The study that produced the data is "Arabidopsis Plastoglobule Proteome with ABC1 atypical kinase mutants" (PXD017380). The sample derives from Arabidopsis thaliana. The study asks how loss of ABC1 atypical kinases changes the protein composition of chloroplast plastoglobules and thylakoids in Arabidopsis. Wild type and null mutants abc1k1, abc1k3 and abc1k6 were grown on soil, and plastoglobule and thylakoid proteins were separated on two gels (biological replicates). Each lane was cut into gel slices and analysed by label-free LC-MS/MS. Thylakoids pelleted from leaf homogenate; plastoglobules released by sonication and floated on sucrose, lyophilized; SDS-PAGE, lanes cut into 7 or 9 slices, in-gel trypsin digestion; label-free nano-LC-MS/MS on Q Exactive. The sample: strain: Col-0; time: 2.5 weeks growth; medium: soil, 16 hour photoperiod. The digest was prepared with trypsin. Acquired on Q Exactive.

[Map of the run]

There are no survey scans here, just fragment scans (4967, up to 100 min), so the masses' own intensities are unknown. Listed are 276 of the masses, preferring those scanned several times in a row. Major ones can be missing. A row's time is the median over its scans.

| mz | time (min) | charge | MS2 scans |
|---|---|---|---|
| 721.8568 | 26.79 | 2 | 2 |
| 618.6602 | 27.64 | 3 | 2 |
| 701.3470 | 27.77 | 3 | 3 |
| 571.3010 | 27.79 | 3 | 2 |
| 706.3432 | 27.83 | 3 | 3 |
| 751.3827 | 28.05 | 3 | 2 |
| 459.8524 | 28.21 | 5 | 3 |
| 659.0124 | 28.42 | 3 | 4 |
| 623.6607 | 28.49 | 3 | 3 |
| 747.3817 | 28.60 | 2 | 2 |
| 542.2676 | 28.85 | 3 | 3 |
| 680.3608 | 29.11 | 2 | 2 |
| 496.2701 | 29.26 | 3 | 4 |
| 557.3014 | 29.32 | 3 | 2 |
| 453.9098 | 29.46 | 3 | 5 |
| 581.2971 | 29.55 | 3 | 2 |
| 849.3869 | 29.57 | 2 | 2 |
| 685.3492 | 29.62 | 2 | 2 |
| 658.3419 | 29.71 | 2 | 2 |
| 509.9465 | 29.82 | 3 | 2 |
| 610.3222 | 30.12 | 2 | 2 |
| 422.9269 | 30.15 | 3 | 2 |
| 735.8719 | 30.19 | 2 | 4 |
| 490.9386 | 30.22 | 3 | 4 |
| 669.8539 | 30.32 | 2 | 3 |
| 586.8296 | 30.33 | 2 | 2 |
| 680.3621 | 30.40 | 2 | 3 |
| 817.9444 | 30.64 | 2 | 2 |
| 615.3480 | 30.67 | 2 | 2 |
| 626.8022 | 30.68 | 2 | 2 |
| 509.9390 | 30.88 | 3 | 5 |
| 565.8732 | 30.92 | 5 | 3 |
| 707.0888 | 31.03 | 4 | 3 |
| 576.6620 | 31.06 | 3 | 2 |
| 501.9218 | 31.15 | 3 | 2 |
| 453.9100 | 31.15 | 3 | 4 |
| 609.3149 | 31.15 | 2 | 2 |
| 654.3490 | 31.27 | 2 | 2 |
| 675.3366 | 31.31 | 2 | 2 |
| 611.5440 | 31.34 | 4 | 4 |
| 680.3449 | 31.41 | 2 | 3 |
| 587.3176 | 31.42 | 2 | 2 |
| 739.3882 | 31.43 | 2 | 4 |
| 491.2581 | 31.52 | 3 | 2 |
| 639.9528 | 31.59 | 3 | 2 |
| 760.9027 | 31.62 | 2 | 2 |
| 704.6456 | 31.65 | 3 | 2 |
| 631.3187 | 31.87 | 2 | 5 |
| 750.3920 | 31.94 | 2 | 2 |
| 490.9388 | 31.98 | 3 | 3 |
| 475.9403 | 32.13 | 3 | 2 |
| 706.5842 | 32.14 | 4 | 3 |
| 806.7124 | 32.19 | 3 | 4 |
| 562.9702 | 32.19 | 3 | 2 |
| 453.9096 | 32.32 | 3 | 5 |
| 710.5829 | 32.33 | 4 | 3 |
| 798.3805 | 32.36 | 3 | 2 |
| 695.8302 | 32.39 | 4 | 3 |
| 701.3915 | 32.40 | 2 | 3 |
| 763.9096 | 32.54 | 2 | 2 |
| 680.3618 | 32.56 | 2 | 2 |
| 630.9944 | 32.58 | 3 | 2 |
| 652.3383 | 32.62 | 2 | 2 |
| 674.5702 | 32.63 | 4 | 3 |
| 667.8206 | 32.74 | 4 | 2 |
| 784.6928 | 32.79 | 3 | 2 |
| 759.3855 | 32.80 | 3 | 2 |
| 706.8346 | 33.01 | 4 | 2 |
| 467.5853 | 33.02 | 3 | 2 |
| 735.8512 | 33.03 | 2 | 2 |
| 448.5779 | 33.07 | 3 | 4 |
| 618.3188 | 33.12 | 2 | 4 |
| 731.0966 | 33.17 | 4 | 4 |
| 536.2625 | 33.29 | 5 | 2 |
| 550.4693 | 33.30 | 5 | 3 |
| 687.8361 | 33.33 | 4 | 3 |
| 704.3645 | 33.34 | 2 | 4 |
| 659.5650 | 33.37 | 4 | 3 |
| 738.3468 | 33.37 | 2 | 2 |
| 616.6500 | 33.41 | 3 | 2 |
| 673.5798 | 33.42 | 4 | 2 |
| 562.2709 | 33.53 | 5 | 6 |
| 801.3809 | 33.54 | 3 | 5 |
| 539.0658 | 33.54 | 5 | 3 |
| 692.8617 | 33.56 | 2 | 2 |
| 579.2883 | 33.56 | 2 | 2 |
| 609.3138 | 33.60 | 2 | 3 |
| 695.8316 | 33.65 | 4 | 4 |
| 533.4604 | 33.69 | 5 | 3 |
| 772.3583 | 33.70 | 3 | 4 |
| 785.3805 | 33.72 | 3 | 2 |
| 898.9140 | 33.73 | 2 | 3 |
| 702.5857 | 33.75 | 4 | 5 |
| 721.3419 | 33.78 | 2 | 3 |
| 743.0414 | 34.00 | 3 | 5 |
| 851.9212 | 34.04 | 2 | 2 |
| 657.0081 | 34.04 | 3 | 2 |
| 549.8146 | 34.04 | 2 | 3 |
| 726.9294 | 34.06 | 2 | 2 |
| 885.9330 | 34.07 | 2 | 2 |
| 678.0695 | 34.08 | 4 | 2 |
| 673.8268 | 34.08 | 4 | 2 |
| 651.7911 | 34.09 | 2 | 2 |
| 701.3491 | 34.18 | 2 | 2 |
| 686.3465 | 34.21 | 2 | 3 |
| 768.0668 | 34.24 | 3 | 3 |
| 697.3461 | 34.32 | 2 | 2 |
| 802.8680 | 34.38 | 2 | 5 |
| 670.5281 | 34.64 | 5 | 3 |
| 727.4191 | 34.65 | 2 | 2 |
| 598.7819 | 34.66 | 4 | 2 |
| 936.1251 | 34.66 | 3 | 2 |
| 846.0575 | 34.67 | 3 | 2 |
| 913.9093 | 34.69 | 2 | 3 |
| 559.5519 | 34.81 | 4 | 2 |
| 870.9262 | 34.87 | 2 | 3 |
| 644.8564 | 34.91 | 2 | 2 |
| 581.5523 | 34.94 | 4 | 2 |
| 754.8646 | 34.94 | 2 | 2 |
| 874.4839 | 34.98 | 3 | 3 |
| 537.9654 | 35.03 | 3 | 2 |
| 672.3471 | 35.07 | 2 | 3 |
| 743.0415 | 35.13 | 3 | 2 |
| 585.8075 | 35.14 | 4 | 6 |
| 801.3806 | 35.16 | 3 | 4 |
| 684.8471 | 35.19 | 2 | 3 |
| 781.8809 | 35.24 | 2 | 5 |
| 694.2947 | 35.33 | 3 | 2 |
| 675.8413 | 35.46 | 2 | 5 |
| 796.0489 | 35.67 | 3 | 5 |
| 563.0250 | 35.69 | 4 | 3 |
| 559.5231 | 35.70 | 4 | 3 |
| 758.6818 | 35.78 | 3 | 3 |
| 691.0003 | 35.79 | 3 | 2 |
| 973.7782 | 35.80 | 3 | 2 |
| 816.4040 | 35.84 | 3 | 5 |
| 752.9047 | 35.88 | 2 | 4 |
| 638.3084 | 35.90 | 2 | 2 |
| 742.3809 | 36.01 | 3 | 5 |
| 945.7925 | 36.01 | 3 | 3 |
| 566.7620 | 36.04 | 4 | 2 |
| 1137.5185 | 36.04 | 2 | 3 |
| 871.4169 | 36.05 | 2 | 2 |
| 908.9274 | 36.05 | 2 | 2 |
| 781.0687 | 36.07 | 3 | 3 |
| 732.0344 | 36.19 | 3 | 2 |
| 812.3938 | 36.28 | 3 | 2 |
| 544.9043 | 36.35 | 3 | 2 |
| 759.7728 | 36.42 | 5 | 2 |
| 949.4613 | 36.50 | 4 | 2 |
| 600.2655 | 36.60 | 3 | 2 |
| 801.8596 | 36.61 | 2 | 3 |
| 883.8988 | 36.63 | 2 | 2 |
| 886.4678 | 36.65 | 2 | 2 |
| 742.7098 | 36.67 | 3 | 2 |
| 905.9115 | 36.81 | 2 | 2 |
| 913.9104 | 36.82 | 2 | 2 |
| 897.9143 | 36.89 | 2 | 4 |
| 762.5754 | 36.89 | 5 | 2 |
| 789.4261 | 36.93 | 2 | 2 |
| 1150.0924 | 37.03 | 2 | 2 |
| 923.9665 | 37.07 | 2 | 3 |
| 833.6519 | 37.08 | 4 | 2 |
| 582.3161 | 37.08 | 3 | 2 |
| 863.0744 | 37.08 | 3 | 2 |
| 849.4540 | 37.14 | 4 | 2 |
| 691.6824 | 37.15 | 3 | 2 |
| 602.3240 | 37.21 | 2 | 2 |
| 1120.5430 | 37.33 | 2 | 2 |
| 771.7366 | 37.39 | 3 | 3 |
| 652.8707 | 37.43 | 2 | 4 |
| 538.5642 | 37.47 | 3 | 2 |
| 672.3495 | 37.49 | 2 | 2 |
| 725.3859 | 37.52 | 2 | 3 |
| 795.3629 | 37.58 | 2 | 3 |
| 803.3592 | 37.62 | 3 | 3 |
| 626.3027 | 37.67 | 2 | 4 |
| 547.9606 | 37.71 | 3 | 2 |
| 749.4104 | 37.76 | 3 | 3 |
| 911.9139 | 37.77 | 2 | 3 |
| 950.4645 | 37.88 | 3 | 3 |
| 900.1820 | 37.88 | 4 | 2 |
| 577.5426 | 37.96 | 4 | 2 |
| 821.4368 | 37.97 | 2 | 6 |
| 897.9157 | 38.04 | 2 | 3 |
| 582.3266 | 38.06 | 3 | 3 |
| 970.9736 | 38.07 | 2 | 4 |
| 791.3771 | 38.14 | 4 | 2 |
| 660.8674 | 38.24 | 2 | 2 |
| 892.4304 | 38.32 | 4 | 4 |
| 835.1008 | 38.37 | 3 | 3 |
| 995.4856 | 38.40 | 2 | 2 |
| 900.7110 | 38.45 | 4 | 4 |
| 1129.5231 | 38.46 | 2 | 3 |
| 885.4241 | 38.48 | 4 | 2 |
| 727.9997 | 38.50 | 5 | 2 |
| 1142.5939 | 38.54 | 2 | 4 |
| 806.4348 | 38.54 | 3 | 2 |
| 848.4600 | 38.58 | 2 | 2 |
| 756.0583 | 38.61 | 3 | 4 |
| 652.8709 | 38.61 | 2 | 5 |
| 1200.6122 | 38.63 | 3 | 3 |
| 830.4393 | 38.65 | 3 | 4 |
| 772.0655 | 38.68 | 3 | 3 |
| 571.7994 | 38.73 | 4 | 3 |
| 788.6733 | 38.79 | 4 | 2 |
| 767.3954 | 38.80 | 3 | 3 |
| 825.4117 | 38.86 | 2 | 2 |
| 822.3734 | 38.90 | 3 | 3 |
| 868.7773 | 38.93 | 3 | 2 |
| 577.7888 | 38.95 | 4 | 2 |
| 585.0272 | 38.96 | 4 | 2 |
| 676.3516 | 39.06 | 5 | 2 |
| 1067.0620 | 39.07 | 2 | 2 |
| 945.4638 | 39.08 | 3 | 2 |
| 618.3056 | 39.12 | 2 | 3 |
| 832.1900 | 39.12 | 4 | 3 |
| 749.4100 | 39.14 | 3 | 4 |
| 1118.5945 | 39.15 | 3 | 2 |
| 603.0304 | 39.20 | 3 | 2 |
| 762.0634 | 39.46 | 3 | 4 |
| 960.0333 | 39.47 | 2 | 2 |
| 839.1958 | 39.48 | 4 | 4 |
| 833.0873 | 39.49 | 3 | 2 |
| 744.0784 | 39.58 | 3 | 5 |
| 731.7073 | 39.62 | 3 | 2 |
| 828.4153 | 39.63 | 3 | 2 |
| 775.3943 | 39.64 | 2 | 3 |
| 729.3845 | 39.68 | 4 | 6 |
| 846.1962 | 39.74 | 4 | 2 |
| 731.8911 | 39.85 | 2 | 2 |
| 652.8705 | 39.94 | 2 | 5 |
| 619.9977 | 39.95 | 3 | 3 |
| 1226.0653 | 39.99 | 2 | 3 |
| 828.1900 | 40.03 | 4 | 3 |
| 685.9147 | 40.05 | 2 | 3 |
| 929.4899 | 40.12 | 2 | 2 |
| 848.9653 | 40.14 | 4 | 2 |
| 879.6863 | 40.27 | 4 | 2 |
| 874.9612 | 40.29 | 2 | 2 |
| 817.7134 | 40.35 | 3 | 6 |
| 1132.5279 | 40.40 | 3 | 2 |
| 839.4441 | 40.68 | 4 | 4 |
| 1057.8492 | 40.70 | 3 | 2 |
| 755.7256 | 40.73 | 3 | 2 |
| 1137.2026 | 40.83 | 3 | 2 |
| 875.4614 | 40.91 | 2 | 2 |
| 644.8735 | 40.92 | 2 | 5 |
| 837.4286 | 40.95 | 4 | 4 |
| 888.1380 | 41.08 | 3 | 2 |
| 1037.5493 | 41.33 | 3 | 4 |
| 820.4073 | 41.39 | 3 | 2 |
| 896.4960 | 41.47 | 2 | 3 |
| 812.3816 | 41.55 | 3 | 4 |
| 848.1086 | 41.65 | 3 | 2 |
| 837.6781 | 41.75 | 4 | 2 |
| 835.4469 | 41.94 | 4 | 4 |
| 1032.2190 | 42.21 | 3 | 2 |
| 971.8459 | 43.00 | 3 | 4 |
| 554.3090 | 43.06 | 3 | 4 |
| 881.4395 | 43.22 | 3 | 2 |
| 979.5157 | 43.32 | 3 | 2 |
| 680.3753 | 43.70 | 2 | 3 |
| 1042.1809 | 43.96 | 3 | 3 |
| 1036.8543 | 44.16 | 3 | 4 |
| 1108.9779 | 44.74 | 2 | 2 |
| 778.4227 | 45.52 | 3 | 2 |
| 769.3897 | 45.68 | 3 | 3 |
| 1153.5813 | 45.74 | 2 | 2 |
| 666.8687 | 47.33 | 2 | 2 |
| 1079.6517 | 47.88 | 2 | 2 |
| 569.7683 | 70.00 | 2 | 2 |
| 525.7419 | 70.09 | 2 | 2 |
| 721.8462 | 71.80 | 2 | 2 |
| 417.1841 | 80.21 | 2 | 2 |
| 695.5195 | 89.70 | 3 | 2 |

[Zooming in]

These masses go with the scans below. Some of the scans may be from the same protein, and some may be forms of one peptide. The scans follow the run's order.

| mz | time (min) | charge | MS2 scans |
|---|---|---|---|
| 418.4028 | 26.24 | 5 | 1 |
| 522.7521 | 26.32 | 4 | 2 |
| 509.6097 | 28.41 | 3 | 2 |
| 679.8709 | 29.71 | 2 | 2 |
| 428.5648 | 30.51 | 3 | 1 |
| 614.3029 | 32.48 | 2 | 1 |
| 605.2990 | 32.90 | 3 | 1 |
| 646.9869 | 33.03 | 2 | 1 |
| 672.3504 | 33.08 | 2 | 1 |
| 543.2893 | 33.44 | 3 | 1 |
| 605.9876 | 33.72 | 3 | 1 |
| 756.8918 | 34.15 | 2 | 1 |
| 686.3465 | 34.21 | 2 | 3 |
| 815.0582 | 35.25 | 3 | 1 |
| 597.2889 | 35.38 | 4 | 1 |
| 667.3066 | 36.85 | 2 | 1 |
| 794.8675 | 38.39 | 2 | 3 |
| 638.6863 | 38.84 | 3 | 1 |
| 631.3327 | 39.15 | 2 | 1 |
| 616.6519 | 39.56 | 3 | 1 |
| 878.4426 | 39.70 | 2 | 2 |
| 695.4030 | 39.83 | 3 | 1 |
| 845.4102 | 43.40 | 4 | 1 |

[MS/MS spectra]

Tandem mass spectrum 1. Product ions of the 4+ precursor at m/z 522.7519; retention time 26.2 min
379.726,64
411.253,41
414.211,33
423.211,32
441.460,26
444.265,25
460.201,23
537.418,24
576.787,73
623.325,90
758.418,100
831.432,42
Marked peaks:
  411.253 y3
  623.325 y5
  831.432 y7
  576.787 y10++
  460.201 b8-NH3++
Proposed peptides:
- YESKEDLASYAAHPDHVR - about even, 60%
- none of these - about even, 40%
From: Stress-response A/B barrel domain-containing protein UP3 (UP3, Q9SIP1), if the peptide is right

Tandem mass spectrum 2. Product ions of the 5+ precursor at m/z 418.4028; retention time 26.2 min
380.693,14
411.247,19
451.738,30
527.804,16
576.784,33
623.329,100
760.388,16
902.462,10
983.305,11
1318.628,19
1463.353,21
Marked peaks:
  411.247 y3
  623.329 y5
  760.388 y6
  902.462 y8
  451.738 y8++
  576.784 y10++
Proposed peptides:
- YESKEDLASYAAHPDHVR - highly likely, 90%
From: Stress-response A/B barrel domain-containing protein UP3 (UP3, Q9SIP1)

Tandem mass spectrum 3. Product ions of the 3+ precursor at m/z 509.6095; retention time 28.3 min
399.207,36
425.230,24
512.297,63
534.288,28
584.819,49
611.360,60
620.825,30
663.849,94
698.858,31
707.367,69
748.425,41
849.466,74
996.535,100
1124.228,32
Marked peaks:
  399.207 y3
  512.297 y4
  611.360 y5
  748.425 y6
  849.466 y7
  425.230 y7++
  996.535 y8
  534.288 y9++
  584.819 y10++
  663.849 y12++
  707.367 y13++
  698.858 y13-NH3++
Proposed peptides:
- ISSATAFTHVLHSR - almost certain, 99%
From: Stress-response A/B barrel domain-containing protein UP3 (UP3, Q9SIP1)

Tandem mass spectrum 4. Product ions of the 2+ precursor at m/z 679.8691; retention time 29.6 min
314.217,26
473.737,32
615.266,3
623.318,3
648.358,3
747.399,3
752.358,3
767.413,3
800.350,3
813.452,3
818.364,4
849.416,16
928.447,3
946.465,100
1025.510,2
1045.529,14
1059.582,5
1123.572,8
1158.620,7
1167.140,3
Marked peaks:
  623.318 y6
  752.358 y7
  849.416 y8
  946.465 y9
  473.737 y9++
  1045.529 y10
  1158.620 y11
  928.447 y9-H2O
Proposed peptides:
- TVIVPPEAGYGQK - almost certain, 99%
From: Peptidyl-prolyl cis-trans isomerase FKBP18, chloroplastic (FKBP18, Q9LM71)

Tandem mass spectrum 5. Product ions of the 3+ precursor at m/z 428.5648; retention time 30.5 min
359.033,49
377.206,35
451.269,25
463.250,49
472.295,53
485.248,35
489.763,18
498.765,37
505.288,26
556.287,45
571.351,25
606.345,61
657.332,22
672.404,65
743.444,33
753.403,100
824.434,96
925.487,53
Relative to scan 3, the neutral mass is about 243.13 Da lighter. Shifted by that mass, divided by the ion's charge: that scan's y6 to 505.288 (y4 here), y8 to 753.403 (y6 here), y10++ to 463.250 (y8++ here).
Marked peaks:
  505.288 y4
  753.403 y6
  377.206 y6++
  824.434 y7
  925.487 y8
  463.250 y8++
  498.765 y9++
  489.763 y9-H2O++
  451.269 THVL internal
  485.248 FTHV internal
Proposed peptides:
- ISSATAFTHVLH - almost certain, 99%
From: Stress-response A/B barrel domain-containing protein UP3 (UP3, Q9SIP1)

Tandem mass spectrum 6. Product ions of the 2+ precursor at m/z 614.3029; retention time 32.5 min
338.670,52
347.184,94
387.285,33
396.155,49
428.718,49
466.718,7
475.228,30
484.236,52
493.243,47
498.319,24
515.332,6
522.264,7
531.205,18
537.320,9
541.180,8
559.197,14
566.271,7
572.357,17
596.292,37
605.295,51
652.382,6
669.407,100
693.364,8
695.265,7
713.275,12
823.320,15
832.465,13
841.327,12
Marked peaks:
  515.332 y4
  572.357 y5
  669.407 y6
  832.465 y7
  559.197 b4
  713.275 b6
  841.327 b7
  652.382 y6-NH3
  541.180 b4-H2O
  695.265 b6-H2O
  823.320 b7-H2O
  531.205 a4
  605.295 p-H2O++
Proposed peptides:
- EIEYPGQVLR plus an aluminium ion in place of three protons (+23.958 Da), site not determined - highly likely, 90%
From: Oxygen-evolving enhancer protein 2-1, chloroplastic (PSBP1, Q42029)

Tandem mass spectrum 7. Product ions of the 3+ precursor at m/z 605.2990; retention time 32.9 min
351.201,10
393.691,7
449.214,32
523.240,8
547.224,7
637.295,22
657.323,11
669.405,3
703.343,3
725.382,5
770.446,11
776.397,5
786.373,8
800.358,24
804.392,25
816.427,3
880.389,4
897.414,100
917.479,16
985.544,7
Marked peaks:
  351.201 y3
  637.295 y6
  800.358 y7
  897.414 y8
  449.214 y8++
  657.323 b6
  804.392 b7
  917.479 b8
  880.389 y8-NH3
  786.373 b7-H2O
  393.691 b7-H2O++
  776.397 a7
Proposed peptides:
- PKTNTDFLPYNGDGFK - highly likely, 90%
From: Oxygen-evolving enhancer protein 2-1, chloroplastic (PSBP1, Q42029)

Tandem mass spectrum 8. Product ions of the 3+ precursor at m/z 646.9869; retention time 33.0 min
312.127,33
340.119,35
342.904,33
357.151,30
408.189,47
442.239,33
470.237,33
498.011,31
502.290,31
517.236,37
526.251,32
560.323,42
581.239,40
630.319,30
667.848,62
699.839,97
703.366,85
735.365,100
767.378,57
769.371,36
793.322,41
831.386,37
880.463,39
Marked peaks:
  581.239 y5
  831.386 y7
  699.839 y12++
  735.365 y13++
  357.151 b4
  470.237 b5
  767.378 b8
  667.848 y12-CH4SO++
  703.366 y13-CH4SO++
  340.119 b4-NH3
Proposed peptides:
- AGNNIAPEEVLHIGDSM[Oxidation]R - highly likely, 90%
From: hypothetical protein (At5g44730, A0A178UJ81)

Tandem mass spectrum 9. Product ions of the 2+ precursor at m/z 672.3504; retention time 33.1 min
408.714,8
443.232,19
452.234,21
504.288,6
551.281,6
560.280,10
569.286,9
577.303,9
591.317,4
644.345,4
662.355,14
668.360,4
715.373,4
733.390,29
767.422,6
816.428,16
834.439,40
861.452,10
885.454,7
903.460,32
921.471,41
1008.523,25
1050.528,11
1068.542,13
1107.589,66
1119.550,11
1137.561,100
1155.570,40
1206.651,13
Marked peaks:
  504.288 b4
  591.317 b5
  662.355 b6
  733.390 b7
  834.439 b8
  921.471 b9
  1068.542 b10
  1155.570 b11
  644.345 b6-H2O
  816.428 b8-H2O
  408.714 b8-H2O++
  903.460 b9-H2O
  452.234 b9-H2O++
  1050.528 b10-H2O
  1137.561 b11-H2O
  569.286 b11-H2O++
Proposed peptides:
- KFVESAATSFSVA - almost certain, 98%
From: Oxygen-evolving enhancer protein 2-1, chloroplastic (PSBP1, Q42029)
Likely interfering peptide: HVVFGQVIEGMK (2+), giving y5 577.303, b7 767.422, y8 861.452, y9 1008.523, y10 1107.589

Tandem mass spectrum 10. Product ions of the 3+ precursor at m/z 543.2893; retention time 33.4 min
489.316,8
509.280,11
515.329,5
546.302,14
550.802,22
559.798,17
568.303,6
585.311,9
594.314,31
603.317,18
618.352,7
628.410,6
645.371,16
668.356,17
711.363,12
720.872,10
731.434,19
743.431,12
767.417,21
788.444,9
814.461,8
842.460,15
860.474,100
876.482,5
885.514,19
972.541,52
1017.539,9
Marked peaks:
  788.444 b7
  1017.539 b10
  509.280 b10++
  559.798 b11++
  603.317 b12++
  550.802 b11-H2O++
  594.314 b12-H2O++
  711.363 b14-H2O++
Proposed peptides:
- GARKFVESAATSFSVA - highly likely, 90%
From: Oxygen-evolving enhancer protein 2-1, chloroplastic (PSBP1, Q42029)

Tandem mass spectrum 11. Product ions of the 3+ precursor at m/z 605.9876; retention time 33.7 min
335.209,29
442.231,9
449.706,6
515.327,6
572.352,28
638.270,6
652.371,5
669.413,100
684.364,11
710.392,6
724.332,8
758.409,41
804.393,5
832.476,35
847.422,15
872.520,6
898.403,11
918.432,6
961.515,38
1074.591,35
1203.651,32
Relative to scan 6, the neutral mass is about 588.35 Da heavier. Recurring here: scan 6's y4, y5, y6 and y7.
Marked peaks:
  515.327 y4
  572.352 y5
  669.413 y6
  335.209 y6++
  832.476 y7
  961.515 y8
  1074.591 y9
  1203.651 y10
  758.409 y13++
  652.371 y6-NH3
  724.332 b6-H2O
  442.231 PSKE internal
  684.364 PSKEIE internal
Proposed peptides:
- WNPSKEIEYPGQVLR - almost certain, 99%
From: Oxygen-evolving enhancer protein 2-1, chloroplastic (PSBP1, Q42029)

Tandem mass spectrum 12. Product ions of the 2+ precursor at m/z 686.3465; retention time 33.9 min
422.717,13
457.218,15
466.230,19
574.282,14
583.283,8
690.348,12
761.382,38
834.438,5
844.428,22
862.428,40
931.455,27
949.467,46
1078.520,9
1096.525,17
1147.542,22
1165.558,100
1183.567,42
Relative to scan 9, the neutral mass is about 27.99 Da heavier. Moved by the same mass: that scan's b6 to 690.348, b7 to 761.382, b8 to 862.428, b9 to 949.467, b10 to 1096.525.
Marked peaks:
  690.348 b6
  761.382 b7
  862.428 b8
  949.467 b9
  1096.525 b10
  1183.567 b11
  844.428 b8-H2O
  422.717 b8-H2O++
  931.455 b9-H2O
  466.230 b9-H2O++
  1078.520 b10-H2O
  1165.558 b11-H2O
  583.283 b11-H2O++
  834.438 a8
Proposed peptides:
- [Formyl]-KFVESAATSFSVA - more likely than not, 70%
- KFVES[Formyl]AATSFSVA - less likely, 10%
- none of these - less likely, 20%
From: Oxygen-evolving enhancer protein 2-1, chloroplastic (PSBP1, Q42029), if the peptide is right

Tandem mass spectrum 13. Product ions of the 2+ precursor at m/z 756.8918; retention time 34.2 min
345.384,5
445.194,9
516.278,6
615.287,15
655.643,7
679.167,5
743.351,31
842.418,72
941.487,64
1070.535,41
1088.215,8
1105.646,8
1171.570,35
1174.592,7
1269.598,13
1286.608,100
Marked peaks:
  615.287 y4
  743.351 y5
  842.418 y6
  941.487 y7
  1070.535 y8
  1171.570 y9
  1286.608 y10
  445.194 DTEV internal
Proposed peptides:
- LLDTEVVQYNYR - almost certain, 99%
From: Tetrapyrrole-binding protein, chloroplastic (GUN4, Q9LX31)

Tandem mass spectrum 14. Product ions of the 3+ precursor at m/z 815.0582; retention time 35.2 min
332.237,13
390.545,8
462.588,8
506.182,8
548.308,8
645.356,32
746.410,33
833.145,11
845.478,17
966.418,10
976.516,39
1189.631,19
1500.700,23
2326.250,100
Marked peaks:
  548.308 y4
  645.356 y5
  746.410 y6
  845.478 y7
  976.516 y8
  1189.631 y10
Proposed peptides:
- FEDNFDATSNLNVMVTPTDK[Carbamidomethyl]K - less likely, 35%
- none of these - more likely than not, 65%
From: Oxygen-evolving enhancer protein 2-1, chloroplastic (PSBP1, Q42029), if the peptide is right

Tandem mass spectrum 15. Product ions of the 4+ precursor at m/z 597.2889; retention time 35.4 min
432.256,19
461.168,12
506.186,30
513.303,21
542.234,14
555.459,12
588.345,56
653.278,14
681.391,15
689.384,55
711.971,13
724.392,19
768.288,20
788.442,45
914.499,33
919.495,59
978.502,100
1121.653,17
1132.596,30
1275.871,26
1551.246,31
Marked peaks:
  588.345 y5
  689.384 y6
  788.442 y7
  919.495 y8
  1132.596 y10
  506.186 b4
  768.288 b6
Proposed peptides:
- FEDNFDATSNLNVMVTPTDKK - highly likely, 90%
From: Oxygen-evolving enhancer protein 2-1, chloroplastic (PSBP1, Q42029)

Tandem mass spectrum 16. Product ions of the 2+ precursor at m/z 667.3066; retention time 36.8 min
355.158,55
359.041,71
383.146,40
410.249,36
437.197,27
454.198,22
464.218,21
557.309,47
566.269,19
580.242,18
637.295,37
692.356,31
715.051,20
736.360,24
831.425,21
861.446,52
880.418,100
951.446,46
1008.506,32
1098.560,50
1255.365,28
Marked peaks:
  637.295 y5
  736.360 y6
  880.418 y8
  951.446 y9
  454.198 b5
  580.242 b7-H2O
Proposed peptides:
- [Gln->pyro-Glu]-QGDVAGSVAEFDR - highly likely, 90%
From: At3g05625 (At3g05625, Q8GUK5)

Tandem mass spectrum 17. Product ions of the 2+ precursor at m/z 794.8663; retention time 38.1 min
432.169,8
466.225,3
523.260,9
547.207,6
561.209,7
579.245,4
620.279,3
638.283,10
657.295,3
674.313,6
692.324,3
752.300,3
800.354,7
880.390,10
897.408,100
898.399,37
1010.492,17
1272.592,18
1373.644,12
Against scan 7, the neutral mass is about 225.16 Da lighter. Recurring here: scan 7's y7 and y8. Moved by the same mass: scan 7's b6 to 432.169 (b4 here), b7 to 579.245 (b5 here), b8 to 692.324 (b6 here).
Marked peaks:
  466.225 y4
  523.260 y5
  800.354 y7
  897.408 y8
  1010.492 y9
  1272.592 y11
  1373.644 y12
  432.169 b4
  579.245 b5
  692.324 b6
  620.279 y6-NH3
  880.390 y8-NH3
  674.313 b6-H2O
Proposed peptides:
- TNTDFLPYNGDGFK - highly likely, 90%
From: Oxygen-evolving enhancer protein 2-1, chloroplastic (PSBP1, Q42029)

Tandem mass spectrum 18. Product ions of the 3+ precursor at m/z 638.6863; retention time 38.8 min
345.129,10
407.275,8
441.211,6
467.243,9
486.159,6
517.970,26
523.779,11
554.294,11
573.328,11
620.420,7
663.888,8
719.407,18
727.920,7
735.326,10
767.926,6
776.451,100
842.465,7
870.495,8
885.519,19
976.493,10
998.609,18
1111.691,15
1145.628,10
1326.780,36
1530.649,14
Marked peaks:
  885.519 y7
  998.609 y8
  1111.691 y9
  1326.780 y11
  663.888 y11++
  727.920 y12++
  776.451 y13++
  870.495 y15++
  719.407 y12-NH3++
  767.926 y13-NH3++
  441.211 PQSQ internal
  554.294 PQSQI internal
Proposed peptides:
- SSSTPQSQIIEHIVLFK - highly likely, 90%
From: Stress-response A/B barrel domain-containing protein UP3 (UP3, Q9SIP1)

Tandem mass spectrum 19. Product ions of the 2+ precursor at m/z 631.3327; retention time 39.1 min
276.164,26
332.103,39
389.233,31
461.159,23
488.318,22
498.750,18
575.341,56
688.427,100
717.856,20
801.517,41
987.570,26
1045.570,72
Marked peaks:
  389.233 y3
  575.341 y5
  688.427 y6
  801.517 y7
  1045.570 y9
  332.103 b3
  461.159 b4
Proposed peptides:
- TDDELLSVLEK - almost certain, 99%
From: Thioredoxin-like 4, chloroplastic (At1g07700, Q9C5C5)

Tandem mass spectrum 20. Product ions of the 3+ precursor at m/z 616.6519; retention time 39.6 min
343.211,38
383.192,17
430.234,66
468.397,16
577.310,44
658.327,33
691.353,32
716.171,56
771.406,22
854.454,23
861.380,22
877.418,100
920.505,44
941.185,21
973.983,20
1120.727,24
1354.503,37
Marked peaks:
  343.211 y3
  577.310 y5
  691.353 y6
  877.418 y8
  658.327 b6
  771.406 b7
  854.454 b8-H2O
  383.192 PGID internal
Proposed peptides:
- FPGIDQITVGENFSPAR - highly likely, 90%
From: Stress-response A/B barrel domain-containing protein UP3 (UP3, Q9SIP1)

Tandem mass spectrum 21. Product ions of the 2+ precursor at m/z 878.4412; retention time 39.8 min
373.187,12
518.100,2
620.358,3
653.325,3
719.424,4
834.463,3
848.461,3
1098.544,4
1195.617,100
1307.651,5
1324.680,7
Marked peaks:
  620.358 y5
  719.424 y6
  848.461 y7
  1098.544 y9
  1195.617 y10
  653.325 y11-H2O++
  373.187 PFQ internal
Proposed peptides:
- STPFQPYSEVFGLQR - more likely than not, 65%
- STPFQPYSEVFGIQR - less likely, 25%
From: Chlorophyll a-b binding protein CP29.2, chloroplastic (LHCB4.2, Q9XF88) (or a close relative)

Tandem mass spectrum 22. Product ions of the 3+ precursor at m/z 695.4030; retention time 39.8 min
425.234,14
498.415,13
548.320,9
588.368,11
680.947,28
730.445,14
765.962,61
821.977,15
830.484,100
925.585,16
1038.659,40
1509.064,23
Marked peaks:
  925.585 y8
  588.368 y10++
  730.445 y13++
  765.962 y14++
  830.484 y15++
  821.977 y15-NH3++
Proposed peptides:
- [Gln->pyro-Glu]-QITVEAVNAHLDILRPAIK - highly likely, 90%
From: NifU-like protein 1, chloroplastic (NIFU1, Q93W77)

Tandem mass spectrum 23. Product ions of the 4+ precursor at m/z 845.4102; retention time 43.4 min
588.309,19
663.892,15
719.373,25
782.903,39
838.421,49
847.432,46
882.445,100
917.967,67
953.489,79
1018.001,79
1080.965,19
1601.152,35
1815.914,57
Marked peaks:
  588.309 y10++
  782.903 y13++
  882.445 y15++
  917.967 y16++
  953.489 y17++
  1018.001 y18++
  838.421 y14-NH3++
Proposed peptides:
- GFGFVTM[Oxidation]SSVSEVEAAAQQFNGYELDGRPLR - about even, 60%
- none of these - about even, 40%
From: RNA-binding protein CP29B, chloroplastic (CP29B, Q9ZUU4), if the peptide is right

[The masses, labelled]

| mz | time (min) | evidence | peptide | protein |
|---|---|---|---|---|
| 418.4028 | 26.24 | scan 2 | YESKEDLASYAAHPDHVR | UP3 |
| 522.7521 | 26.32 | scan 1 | YESKEDLASYAAHPDHVR (uncertain) | UP3, if the peptide is right |
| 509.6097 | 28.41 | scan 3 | ISSATAFTHVLHSR | UP3 |
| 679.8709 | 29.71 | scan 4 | TVIVPPEAGYGQK | FKBP18 |
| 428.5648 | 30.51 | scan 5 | ISSATAFTHVLH | UP3 |
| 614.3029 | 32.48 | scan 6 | EIEYPGQVLR with an aluminium ion in place of three protons (+23.958 Da); the site is not settled | PSBP1 |
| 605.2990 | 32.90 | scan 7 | PKTNTDFLPYNGDGFK | PSBP1 |
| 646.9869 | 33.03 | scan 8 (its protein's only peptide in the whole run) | AGNNIAPEEVLHIGDSM[Oxidation]R | hypothetical protein (A0A178UJ81) (rests on one peptide) |
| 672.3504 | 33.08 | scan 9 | KFVESAATSFSVA | PSBP1 |
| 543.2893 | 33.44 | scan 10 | GARKFVESAATSFSVA | PSBP1 |
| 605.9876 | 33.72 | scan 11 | WNPSKEIEYPGQVLR | PSBP1 |
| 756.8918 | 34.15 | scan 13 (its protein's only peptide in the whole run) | LLDTEVVQYNYR | GUN4 (rests on one peptide) |
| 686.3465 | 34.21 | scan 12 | [Formyl]-KFVESAATSFSVA (uncertain) | PSBP1, if the peptide is right |
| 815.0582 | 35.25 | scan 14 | FEDNFDATSNLNVMVTPTDK[Carbamidomethyl]K (only a guess) | PSBP1, if the peptide is right |
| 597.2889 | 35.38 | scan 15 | FEDNFDATSNLNVMVTPTDKK | PSBP1 |
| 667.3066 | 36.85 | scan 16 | [Gln->pyro-Glu]-QGDVAGSVAEFDR | At3g05625 (Q8GUK5) |
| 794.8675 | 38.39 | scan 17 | TNTDFLPYNGDGFK | PSBP1 |
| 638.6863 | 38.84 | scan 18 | SSSTPQSQIIEHIVLFK | UP3 |
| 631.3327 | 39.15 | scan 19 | TDDELLSVLEK | At1g07700 |
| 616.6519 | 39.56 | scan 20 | FPGIDQITVGENFSPAR | UP3 |
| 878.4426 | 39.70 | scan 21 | STPFQPYSEVFGLQR (I or L uncertain) | LHCB4.2 (or a close relative) |
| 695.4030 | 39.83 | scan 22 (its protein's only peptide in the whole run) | [Gln->pyro-Glu]-QITVEAVNAHLDILRPAIK | NIFU1 (rests on one peptide) |
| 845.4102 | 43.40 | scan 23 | GFGFVTM[Oxidation]SSVSEVEAAAQQFNGYELDGRPLR (uncertain) | CP29B, if the peptide is right |

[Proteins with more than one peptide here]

- Scans 2, 3, 5, 18 and 20: 5 peptides of Stress-response A/B barrel domain-containing protein UP3 (UP3, Q9SIP1). These scans cover residues 40-56, 93-124 and 189-205 of its 263 residues. Scan 1 may belong here too.
- Scans 6, 7, 9, 10, 11, 15 and 17: 7 peptides of Oxygen-evolving enhancer protein 2-1, chloroplastic (PSBP1, Q42029). These scans cover residues 89-104, 111-146 and 248-263 of its 263 residues. Scans 12 and 14 may belong here too.